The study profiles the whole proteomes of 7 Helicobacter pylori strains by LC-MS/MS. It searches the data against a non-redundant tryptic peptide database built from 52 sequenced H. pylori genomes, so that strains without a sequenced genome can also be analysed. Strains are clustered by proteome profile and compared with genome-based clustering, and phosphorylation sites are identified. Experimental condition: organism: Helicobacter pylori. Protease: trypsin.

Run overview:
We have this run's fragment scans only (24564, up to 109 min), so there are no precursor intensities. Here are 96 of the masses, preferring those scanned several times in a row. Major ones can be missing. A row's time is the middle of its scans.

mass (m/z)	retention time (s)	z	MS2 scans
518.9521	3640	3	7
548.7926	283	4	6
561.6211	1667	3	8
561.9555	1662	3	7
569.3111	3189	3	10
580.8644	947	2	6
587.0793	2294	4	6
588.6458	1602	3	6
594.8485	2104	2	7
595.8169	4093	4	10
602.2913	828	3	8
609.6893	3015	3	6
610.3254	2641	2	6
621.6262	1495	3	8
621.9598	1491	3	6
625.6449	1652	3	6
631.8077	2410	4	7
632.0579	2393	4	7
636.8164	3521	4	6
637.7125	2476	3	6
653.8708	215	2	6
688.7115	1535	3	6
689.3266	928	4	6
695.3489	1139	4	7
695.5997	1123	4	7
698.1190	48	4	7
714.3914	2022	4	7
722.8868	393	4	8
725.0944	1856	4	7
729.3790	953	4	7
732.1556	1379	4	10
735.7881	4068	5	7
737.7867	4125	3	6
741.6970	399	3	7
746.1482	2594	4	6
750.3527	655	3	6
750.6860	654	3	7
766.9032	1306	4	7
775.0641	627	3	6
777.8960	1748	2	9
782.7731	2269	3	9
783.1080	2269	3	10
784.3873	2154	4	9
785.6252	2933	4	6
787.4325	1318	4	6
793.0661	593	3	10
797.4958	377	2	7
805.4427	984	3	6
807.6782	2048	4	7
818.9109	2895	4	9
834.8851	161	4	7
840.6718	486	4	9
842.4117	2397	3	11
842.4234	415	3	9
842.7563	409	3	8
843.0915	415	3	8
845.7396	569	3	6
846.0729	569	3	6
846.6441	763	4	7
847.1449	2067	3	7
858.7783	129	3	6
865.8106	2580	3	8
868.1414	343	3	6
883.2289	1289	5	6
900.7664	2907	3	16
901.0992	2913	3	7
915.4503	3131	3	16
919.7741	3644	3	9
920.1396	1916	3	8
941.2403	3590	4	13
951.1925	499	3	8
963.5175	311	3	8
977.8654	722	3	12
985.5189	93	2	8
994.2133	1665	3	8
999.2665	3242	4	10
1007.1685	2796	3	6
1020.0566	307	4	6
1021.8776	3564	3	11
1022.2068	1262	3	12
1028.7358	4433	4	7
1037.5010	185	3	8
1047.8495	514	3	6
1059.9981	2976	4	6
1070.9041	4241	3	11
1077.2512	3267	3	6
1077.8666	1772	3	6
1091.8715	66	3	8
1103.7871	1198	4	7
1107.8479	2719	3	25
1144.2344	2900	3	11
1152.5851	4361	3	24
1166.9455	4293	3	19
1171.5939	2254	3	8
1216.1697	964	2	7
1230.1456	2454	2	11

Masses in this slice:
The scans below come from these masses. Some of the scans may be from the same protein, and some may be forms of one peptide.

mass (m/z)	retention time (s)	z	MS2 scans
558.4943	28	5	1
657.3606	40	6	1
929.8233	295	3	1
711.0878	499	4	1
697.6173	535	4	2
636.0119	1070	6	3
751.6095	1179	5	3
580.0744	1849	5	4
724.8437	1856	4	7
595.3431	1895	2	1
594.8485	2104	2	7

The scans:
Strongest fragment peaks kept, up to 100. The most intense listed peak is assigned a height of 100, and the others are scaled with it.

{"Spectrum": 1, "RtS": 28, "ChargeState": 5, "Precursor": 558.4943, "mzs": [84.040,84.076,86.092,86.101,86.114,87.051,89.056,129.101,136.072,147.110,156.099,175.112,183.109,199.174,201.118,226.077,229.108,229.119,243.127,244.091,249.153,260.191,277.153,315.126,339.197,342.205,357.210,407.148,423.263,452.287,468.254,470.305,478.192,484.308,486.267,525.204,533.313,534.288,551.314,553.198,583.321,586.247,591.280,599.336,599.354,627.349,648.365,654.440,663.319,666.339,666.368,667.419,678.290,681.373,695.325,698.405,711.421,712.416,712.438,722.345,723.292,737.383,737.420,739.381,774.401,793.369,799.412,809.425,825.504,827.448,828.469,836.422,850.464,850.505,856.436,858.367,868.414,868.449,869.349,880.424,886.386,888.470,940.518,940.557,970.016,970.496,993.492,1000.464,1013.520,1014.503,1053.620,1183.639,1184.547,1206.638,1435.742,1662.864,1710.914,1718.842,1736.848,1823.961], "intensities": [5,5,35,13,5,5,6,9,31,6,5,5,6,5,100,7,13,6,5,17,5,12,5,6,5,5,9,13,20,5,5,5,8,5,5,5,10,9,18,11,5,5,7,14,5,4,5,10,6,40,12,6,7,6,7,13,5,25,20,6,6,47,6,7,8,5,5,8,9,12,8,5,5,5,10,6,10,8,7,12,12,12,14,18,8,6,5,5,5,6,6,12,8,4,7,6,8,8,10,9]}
Fragment ions:
  147.11 y1
  423.26 y3
  551.31 y4
  666.34 y5
  737.38 y6
  850.46 y7
  1013.52 y8
  1183.64 y10
  1435.74 y12
  868.41 y15 2+
  229.12 b2
  342.21 b3
  698.41 b6
  827.45 b7
  940.52 b8
  1053.62 b9
  1662.86 b15
  888.47 b16 2+
  129.10 y1-H2O
  534.29 y4-NH3
  583.32 y10-H2O 2+
  681.37 b6-NH3
  809.43 b7-H2O
  357.21 internal LDK
  478.19 internal ADQY
Top hit: DILDKIELIGNEN[Deamidated]HGLYLADQYIK
Certainty: low, 50%
Also possible: DILDKIELIGN[Deamidated]ENHGLYLADQYIK [low, 45%]
Too few site-determining ions to place the modification firmly.
From: a variant or close relative of Bacterial non-heme ferritin (ftnA, P52093)

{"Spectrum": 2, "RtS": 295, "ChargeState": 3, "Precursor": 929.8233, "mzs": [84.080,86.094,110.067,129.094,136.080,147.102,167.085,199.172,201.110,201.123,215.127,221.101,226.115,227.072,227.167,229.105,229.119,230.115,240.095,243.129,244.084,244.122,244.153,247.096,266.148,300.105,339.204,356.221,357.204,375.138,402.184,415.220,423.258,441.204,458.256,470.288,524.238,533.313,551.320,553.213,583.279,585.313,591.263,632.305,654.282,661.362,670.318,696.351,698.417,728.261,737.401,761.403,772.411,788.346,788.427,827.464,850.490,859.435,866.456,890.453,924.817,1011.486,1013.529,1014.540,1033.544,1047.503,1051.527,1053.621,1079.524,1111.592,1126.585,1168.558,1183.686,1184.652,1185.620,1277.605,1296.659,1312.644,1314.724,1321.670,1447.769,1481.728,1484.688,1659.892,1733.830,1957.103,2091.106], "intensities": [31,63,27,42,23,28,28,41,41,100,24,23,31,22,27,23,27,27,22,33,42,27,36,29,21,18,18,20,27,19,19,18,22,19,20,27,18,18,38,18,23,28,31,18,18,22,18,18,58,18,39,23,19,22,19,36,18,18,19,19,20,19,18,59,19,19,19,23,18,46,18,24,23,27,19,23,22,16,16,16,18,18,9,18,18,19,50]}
Fragment ions:
  423.26 y3
  551.32 y4
  1013.53 y8
  229.12 b2
  585.31 b5
  698.42 b6
  827.46 b7
  1053.62 b9
  533.31 y4-H2O
  1312.64 b23-NH3 2+
  201.12 a2
  84.08 imm K-NH3
  86.09 imm L/I
Top hit: DILDKIELIGNENHGLYLADQYIK
Certainty: high, 90%
Also possible: n/a
From: a variant or close relative of Bacterial non-heme ferritin (ftnA, P52093)

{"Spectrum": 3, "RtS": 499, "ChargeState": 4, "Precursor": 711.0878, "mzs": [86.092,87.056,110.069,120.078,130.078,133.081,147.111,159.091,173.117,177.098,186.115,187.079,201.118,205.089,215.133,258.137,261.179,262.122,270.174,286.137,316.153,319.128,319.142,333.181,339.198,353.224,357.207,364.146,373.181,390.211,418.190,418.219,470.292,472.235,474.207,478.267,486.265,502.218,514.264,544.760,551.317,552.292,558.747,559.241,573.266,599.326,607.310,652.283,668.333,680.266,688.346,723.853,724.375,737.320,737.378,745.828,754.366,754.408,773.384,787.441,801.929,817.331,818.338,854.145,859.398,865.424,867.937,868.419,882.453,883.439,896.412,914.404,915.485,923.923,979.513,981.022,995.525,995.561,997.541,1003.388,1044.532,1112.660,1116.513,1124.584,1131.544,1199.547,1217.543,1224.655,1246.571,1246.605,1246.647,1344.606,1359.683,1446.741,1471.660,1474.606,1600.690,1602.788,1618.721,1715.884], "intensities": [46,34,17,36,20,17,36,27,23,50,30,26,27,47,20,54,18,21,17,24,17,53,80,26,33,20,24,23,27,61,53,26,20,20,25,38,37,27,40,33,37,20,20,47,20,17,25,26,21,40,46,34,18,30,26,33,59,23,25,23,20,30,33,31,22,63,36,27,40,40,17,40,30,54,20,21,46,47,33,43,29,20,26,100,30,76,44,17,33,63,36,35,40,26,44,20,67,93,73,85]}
Fragment ions:
  147.11 y1
  478.27 y4
  607.31 y5
  754.37 y6
  882.45 y7
  995.53 y8
  1124.58 y9
  817.33 b6
  1003.39 b8
  558.75 b9 2+
  1217.54 b10
  745.83 b12 2+
  1618.72 b13
  859.40 b14 2+
  573.27 b14 3+
  923.92 b15 2+
  865.42 y7-NH3
  1199.55 b10-H2O
  737.32 b12-NH3 2+
  1600.69 b13-H2O
  418.19 a3
  110.07 imm H
  120.08 imm F
  159.09 imm W
Top hit: RC[Carbamidomethyl]ESFHEGLTWSQVEIQFESMIK
Certainty: very high, 99%
Also possible: n/a
From: Polyisoprenoid-binding protein (F7218_01010, A0A0L0QDQ7)
Probable second peptide in the scan: GFNVIGVSIDSEQVHFAWK (3+), giving b3 319.14, y7 915.49, y8 1044.53, y14 1602.79, y15 1715.88

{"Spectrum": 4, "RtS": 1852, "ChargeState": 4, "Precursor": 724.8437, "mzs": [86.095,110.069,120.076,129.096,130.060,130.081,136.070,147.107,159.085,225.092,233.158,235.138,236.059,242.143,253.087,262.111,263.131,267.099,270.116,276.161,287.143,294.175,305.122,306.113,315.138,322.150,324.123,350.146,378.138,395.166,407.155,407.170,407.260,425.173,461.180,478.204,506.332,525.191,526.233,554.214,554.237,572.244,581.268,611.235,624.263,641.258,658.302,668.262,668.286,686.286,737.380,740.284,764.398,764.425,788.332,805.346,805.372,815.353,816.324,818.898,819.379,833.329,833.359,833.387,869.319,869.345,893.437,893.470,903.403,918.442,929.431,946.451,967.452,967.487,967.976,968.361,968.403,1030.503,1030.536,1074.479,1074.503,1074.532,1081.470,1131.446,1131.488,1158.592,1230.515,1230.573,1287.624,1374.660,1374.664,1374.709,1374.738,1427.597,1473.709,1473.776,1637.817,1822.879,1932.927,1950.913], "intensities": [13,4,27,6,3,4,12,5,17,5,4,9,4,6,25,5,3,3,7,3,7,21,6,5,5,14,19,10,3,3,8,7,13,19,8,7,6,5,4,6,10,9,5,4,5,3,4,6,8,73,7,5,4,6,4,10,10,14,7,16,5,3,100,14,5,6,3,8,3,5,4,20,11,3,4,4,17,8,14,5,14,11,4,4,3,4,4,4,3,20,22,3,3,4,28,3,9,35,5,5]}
Fragment ions:
  407.26 y3
  506.33 y4
  764.43 y6
  893.47 y7
  1030.54 y8
  1158.59 y9
  1287.62 y10
  1374.66 y11
  1473.71 y12
  818.90 y13 2+
  1822.88 y14
  1950.91 y15
  425.17 b4
  572.24 b5
  686.29 b6
  833.36 b7
  946.45 b8
  1074.50 b9
  805.37 b13 2+
  1131.49 b18 2+
  1932.93 y15-H2O
  967.45 y15-NH3 2+
  407.17 b4-H2O
  554.24 b5-H2O
  668.29 b6-H2O
  815.35 b7-H2O
  816.32 b7-NH3
  929.43 b8-NH3
  918.44 a8
  395.17 internal EQH
  86.10 imm L/I
  110.07 imm H
Top hit: DHATFNFLQWYVSEQHEEEVLFK
Certainty: very high, 98%
Also possible: n/a
From: Bacterial non-heme ferritin (ftnA, P52093)

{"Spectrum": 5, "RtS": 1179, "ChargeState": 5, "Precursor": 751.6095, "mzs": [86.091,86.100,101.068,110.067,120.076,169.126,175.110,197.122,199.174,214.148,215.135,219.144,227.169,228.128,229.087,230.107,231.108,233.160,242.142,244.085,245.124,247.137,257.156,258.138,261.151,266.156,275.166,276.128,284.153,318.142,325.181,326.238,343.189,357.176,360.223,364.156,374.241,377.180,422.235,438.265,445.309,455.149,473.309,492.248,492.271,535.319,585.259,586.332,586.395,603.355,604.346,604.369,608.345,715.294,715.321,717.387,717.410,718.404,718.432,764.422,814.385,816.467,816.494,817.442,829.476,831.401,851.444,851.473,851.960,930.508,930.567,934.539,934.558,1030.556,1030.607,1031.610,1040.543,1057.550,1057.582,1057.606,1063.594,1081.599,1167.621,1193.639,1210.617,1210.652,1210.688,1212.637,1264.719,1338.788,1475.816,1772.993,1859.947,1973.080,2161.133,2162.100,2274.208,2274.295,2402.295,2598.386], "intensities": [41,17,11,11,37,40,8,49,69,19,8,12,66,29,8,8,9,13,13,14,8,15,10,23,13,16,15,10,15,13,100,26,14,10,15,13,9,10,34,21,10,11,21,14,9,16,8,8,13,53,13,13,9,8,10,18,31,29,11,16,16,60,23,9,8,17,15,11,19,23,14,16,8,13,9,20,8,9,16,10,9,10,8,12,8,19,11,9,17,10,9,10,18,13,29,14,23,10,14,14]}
Fragment ions:
  275.17 y2
  422.24 y3
  535.32 y4
  764.42 y6
  934.54 y8
  1063.59 y9
  1210.65 y10
  1475.82 y12
  851.44 y14 2+
  1859.95 y16
  1973.08 y17
  1030.56 y18 2+
  2161.13 y19
  2274.21 y20
  2402.30 y21
  2598.39 y23
  326.24 b3
  473.31 b4
  586.40 b5
  829.48 b7
  1057.58 b9
  1193.64 y10-NH3
  1040.54 b9-NH3
  357.18 internal LNE
Top hit: LIVFLNENNVPVQLTSISAPEHKFEGLTQIFQK
Certainty: very high, 99%
Also possible: n/a
From: Bacterial non-heme ferritin (ftnA, P52093)

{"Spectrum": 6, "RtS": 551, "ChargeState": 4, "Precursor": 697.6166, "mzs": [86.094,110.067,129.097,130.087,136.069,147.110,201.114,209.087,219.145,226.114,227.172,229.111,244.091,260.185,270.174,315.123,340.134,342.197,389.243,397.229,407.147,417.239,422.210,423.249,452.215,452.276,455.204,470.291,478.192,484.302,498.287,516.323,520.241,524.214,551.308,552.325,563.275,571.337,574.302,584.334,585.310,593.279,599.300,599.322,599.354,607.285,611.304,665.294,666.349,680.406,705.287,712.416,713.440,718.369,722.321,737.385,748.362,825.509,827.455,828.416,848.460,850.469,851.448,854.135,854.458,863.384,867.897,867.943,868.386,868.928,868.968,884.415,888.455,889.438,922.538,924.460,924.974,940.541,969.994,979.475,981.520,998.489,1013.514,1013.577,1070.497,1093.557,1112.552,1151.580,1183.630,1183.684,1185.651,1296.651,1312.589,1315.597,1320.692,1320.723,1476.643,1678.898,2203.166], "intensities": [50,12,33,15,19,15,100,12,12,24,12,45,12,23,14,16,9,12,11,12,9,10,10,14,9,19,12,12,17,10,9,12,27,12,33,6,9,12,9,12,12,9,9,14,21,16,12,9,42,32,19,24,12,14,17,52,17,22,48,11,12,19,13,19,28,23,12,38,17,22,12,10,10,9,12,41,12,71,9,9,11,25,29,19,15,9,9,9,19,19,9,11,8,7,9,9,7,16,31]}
Same neutral mass as scan 2, at another charge, but 4 min later. Shared peaks include scan 2's b7, y4 and y8.
Fragment ions:
  147.11 y1
  551.31 y4
  666.35 y5
  737.39 y6
  850.47 y7
  1013.51 y8
  1183.63 y10
  1320.69 y11
  924.46 y16 2+
  2203.17 y19
  342.20 b3
  827.46 b7
  940.54 b8
  130.09 y1-NH3
  1093.56 y19-NH3 2+
  680.41 b6-H2O
  922.54 b8-H2O
  478.19 internal ADQY
  520.24 internal DQYI
  86.09 imm L/I
Top hit: DILDKIELIGNENHGLYLADQYIK
Certainty: very high, 99%
Also possible: n/a
From: a variant or close relative of Bacterial non-heme ferritin (ftnA, P52093)

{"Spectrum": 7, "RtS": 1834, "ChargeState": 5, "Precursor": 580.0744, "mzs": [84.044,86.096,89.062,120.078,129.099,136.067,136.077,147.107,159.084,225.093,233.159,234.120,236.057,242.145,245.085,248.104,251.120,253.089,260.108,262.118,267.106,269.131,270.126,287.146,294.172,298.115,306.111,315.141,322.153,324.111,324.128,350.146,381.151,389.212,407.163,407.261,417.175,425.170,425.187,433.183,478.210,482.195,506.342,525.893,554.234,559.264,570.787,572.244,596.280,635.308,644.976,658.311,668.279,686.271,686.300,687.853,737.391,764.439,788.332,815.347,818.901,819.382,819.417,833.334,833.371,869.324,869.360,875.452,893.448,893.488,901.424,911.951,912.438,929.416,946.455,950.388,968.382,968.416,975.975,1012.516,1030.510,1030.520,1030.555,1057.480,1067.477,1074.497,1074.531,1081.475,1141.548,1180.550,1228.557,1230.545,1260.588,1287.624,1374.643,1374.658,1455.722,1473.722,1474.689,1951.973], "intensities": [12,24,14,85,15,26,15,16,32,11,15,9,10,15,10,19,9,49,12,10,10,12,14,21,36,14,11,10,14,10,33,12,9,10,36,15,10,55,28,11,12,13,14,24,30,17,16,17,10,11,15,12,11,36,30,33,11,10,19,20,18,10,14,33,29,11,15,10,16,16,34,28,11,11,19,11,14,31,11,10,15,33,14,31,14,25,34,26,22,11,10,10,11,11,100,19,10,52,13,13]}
The same neutral mass as scan 4, at another charge and at about the same time. The peaks in common include scan 4's b9, y3, y4, y8, y10, y11, y12 and y13 2+.
Fragment ions:
  407.26 y3
  506.34 y4
  893.45 y7
  1030.52 y8
  1287.62 y10
  1374.66 y11
  1473.72 y12
  818.90 y13 2+
  911.95 y14 2+
  975.98 y15 2+
  253.09 b2
  324.13 b3
  425.17 b4
  572.24 b5
  686.30 b6
  833.37 b7
  417.18 b7 2+
  946.46 b8
  1074.50 b9
  1260.59 b10
  875.45 y7-H2O
  1012.52 y8-H2O
  1141.55 y9-NH3
  570.79 y9-H2O 2+
  635.31 y10-H2O 2+
  1455.72 y12-H2O
  407.16 b4-H2O
  554.23 b5-H2O
  668.28 b6-H2O
  815.35 b7-H2O
  929.42 b8-NH3
  1057.48 b9-NH3
  478.21 internal QWY
  84.04 imm E-H2O
  86.10 imm L/I
  136.08 imm Y
Top hit: DHATFNFLQWYVSEQHEEEVLFK
Certainty: very high, 99%
Also possible: n/a
From: Bacterial non-heme ferritin (ftnA, P52093)

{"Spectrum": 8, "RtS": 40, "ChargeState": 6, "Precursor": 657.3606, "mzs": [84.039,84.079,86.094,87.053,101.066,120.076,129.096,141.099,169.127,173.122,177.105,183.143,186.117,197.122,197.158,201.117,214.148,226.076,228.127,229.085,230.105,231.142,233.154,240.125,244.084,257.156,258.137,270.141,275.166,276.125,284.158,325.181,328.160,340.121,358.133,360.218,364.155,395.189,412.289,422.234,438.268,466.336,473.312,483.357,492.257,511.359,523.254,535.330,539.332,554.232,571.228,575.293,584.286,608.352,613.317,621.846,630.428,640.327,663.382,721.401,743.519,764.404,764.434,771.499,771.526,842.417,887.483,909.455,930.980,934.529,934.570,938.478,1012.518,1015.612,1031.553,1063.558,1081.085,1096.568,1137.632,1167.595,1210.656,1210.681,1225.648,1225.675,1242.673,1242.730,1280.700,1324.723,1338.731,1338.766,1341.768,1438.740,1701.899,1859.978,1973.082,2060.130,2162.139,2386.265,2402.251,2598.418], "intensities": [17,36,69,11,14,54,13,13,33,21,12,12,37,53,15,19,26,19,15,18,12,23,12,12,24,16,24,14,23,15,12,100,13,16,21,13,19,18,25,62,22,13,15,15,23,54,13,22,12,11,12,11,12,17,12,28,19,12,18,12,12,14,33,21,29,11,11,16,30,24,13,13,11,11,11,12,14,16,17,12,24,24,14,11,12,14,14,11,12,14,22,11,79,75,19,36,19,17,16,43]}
Fragment ions:
  422.23 y3
  535.33 y4
  663.38 y5
  764.43 y6
  934.53 y8
  1063.56 y9
  1210.66 y10
  1338.73 y11
  1701.90 y14
  1859.98 y16
  1973.08 y17
  1081.09 y19 2+
  1137.63 y20 2+
  2402.25 y21
  2598.42 y23
  412.29 b3
  511.36 b4
  771.53 b6
  1242.67 b10
  621.85 b10 2+
  1341.77 b11
  1225.65 b10-NH3
  1324.72 b11-NH3
  743.52 a6
  328.16 internal NNV
  473.31 internal LIVF
  492.26 internal PEHK
  86.09 imm L/I
Top hit: [Carbamidomethyl]-KLIVFLNENNVPVQLTSISAPEHKFEGLTQIFQK
Certainty: low, 50%
Also possible: K[Carbamidomethyl]LIVFLNENNVPVQLTSISAPEHKFEGLTQIFQK [very low, 20%]; something unlisted [very low, 30%]
Too few site-determining ions to place the modification firmly.
From: Bacterial non-heme ferritin (ftnA, P52093), if the peptide is right

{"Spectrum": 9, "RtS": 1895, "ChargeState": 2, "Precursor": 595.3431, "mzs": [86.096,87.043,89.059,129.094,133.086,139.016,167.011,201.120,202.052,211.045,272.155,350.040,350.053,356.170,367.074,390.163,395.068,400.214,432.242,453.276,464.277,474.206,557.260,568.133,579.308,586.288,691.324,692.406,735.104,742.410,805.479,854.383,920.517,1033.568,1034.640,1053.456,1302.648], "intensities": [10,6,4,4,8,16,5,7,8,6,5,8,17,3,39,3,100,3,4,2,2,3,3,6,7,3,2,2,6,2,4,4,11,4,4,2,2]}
Fragment ions:
  579.31 y5
  692.41 y6
  805.48 y7
  920.52 y8
  86.10 imm L/I
Top hit: GVLDLLN[Deamidated]FGLK
Certainty: low, 50%
Also possible: something unlisted [low, 50%]
From: Polyisoprenoid-binding protein (F7218_01010, A0A0L0QDQ7), if the peptide is right

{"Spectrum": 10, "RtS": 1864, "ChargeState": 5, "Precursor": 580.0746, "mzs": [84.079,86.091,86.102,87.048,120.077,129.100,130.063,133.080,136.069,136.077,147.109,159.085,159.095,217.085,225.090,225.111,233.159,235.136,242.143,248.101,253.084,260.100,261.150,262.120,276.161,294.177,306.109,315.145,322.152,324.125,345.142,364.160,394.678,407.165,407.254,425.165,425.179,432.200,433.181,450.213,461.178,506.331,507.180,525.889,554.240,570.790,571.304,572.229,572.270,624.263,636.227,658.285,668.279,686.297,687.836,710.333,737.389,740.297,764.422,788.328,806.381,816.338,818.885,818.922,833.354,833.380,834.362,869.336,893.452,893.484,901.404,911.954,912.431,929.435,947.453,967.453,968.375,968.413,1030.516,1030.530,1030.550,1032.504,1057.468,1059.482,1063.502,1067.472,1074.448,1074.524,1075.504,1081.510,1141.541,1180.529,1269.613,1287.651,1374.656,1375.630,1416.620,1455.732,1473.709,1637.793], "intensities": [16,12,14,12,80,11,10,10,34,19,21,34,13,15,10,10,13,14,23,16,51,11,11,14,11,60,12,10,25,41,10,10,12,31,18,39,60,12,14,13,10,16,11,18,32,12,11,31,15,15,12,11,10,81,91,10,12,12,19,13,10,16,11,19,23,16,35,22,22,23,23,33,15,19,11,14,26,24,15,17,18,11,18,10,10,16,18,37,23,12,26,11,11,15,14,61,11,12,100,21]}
The same precursor as scan 7 and at about the same time. The peaks in common include that scan's b6, b7, y4, y7, y8, y11, y12 and y13 2+.
Fragment ions:
  294.18 y2
  506.33 y4
  764.42 y6
  893.45 y7
  1030.52 y8
  1374.66 y11
  687.84 y11 2+
  1473.71 y12
  818.89 y13 2+
  1032.50 y16 2+
  324.13 b3
  425.18 b4
  686.30 b6
  833.35 b7
  1375.63 b22 2+
  129.10 y1-H2O
  1141.54 y9-NH3
  570.79 y9-H2O 2+
  1269.61 y10-H2O
  1455.73 y12-H2O
  967.45 y15-NH3 2+
  407.17 b4-H2O
  554.24 b5-H2O
  668.28 b6-H2O
  816.34 b7-NH3
  1057.47 b9-NH3
  345.14 internal SEQ
  136.08 imm Y
  159.10 imm W
Top hit: DHATFNFLQWYVSEQHEEEVLFK
Certainty: very high, 99%
Also possible: n/a
From: Bacterial non-heme ferritin (ftnA, P52093)

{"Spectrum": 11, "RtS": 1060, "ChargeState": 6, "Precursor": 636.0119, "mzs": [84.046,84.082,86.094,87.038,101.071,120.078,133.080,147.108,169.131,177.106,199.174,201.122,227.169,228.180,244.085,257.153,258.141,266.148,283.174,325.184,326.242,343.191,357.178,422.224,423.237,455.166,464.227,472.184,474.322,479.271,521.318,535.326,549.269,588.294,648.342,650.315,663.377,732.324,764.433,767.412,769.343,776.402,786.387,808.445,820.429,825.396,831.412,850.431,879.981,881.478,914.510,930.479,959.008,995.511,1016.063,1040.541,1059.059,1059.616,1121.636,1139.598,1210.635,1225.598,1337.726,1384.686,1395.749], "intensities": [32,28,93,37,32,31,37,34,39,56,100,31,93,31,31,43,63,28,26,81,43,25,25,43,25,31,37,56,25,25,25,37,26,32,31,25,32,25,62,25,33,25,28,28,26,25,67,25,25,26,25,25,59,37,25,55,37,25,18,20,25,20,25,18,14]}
Fragment ions:
  535.33 y4
  663.38 y5
  764.43 y6
  1210.64 y10
  1395.75 y11
  959.01 y16 2+
  1059.06 y18 2+
  820.43 y21 3+
  326.24 b3
  258.14 y2-NH3
  1040.54 b9-NH3
  1139.60 b10-NH3
  325.18 internal PVQ
  84.08 imm K-NH3
  86.09 imm L/I
  101.07 imm Q
  120.08 imm F
Top hit: LIVFLNENNVPVQLTSISAPEHK[Carbamidomethyl]FEGLTQIFQK
Certainty: very low, 20%
Also possible: LIVFLNENNVPVQLTSISAPEH[Carbamidomethyl]KFEGLTQIFQK [very low, 10%]; something unlisted [moderate, 70%]
Too few site-determining ions to place the modification firmly.
From: Bacterial non-heme ferritin (ftnA, P52093), if the peptide is right

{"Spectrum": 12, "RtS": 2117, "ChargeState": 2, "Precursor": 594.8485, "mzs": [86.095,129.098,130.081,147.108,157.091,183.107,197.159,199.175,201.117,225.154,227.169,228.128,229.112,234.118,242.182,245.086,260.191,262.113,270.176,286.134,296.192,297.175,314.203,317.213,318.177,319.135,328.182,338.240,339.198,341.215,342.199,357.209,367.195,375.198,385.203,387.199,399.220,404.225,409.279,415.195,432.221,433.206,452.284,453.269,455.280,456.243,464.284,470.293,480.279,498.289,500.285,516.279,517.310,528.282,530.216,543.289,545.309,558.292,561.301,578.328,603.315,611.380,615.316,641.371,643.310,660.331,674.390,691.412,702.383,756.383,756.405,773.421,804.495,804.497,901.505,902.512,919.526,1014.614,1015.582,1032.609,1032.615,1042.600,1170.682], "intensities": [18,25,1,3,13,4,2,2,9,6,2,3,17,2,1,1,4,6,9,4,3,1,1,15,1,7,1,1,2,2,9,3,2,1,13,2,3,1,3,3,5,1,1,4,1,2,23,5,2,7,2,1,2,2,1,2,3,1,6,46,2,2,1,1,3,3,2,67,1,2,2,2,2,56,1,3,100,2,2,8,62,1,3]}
Fragment ions:
  317.21 y3
  464.28 y4
  578.33 y5
  691.41 y6
  804.50 y7
  919.53 y8
  1032.61 y9
  270.18 b3
  385.20 b4
  498.29 b5
  611.38 b6
  1042.60 b10
  561.30 y5-NH3
  674.39 y6-NH3
  901.51 y8-H2O
  902.51 y8-NH3
  1014.61 y9-H2O
  1015.58 y9-NH3
  367.20 b4-H2O
  480.28 b5-H2O
  242.18 a3
  357.21 a4
  470.29 a5
  341.22 internal LLN
  342.20 internal LDL
  432.22 internal LNFG
  456.24 internal DLLN
  86.10 imm L/I
Top hit: GVLDLLNFGLK
Certainty: very high, 99%
Also possible: n/a
From: Polyisoprenoid-binding protein (F7218_01010, A0A0L0QDQ7)

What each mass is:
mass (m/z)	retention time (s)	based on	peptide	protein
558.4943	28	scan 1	DILDKIELIGNEN[Deamidated]HGLYLADQYIK (site uncertain)	a variant or close relative of ftnA
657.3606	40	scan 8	[Carbamidomethyl]-KLIVFLNENNVPVQLTSISAPEHKFEGLTQIFQK (only a guess)	ftnA, if the peptide is right
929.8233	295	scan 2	DILDKIELIGNENHGLYLADQYIK	a variant or close relative of ftnA
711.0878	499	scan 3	RC[Carbamidomethyl]ESFHEGLTWSQVEIQFESMIK	Polyisoprenoid-binding protein (A0A0L0QDQ7)
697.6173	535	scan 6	DILDKIELIGNENHGLYLADQYIK	a variant or close relative of ftnA
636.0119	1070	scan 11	LIVFLNENNVPVQLTSISAPEHK[Carbamidomethyl]FEGLTQIFQK (only a guess)	ftnA, if the peptide is right
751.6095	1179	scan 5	LIVFLNENNVPVQLTSISAPEHKFEGLTQIFQK	ftnA
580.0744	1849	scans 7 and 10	DHATFNFLQWYVSEQHEEEVLFK	ftnA
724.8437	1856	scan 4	DHATFNFLQWYVSEQHEEEVLFK	ftnA
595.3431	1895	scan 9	GVLDLLN[Deamidated]FGLK (only a guess)	Polyisoprenoid-binding protein (A0A0L0QDQ7), if the peptide is right
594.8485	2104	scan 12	GVLDLLNFGLK	Polyisoprenoid-binding protein (A0A0L0QDQ7)

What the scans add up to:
- Scans 1, 2, 4, 5, 6, 7 and 10: 3 peptides of Bacterial non-heme ferritin (ftnA, P52093) or of its close relatives. Scans 8 and 11 may belong here too.
- Scans 3 and 12: 2 peptides of Polyisoprenoid-binding protein (F7218_01010, A0A0L0QDQ7). These scans cover residues 142-152 and 161-183 of its 184 residues. Scan 9 may belong here too.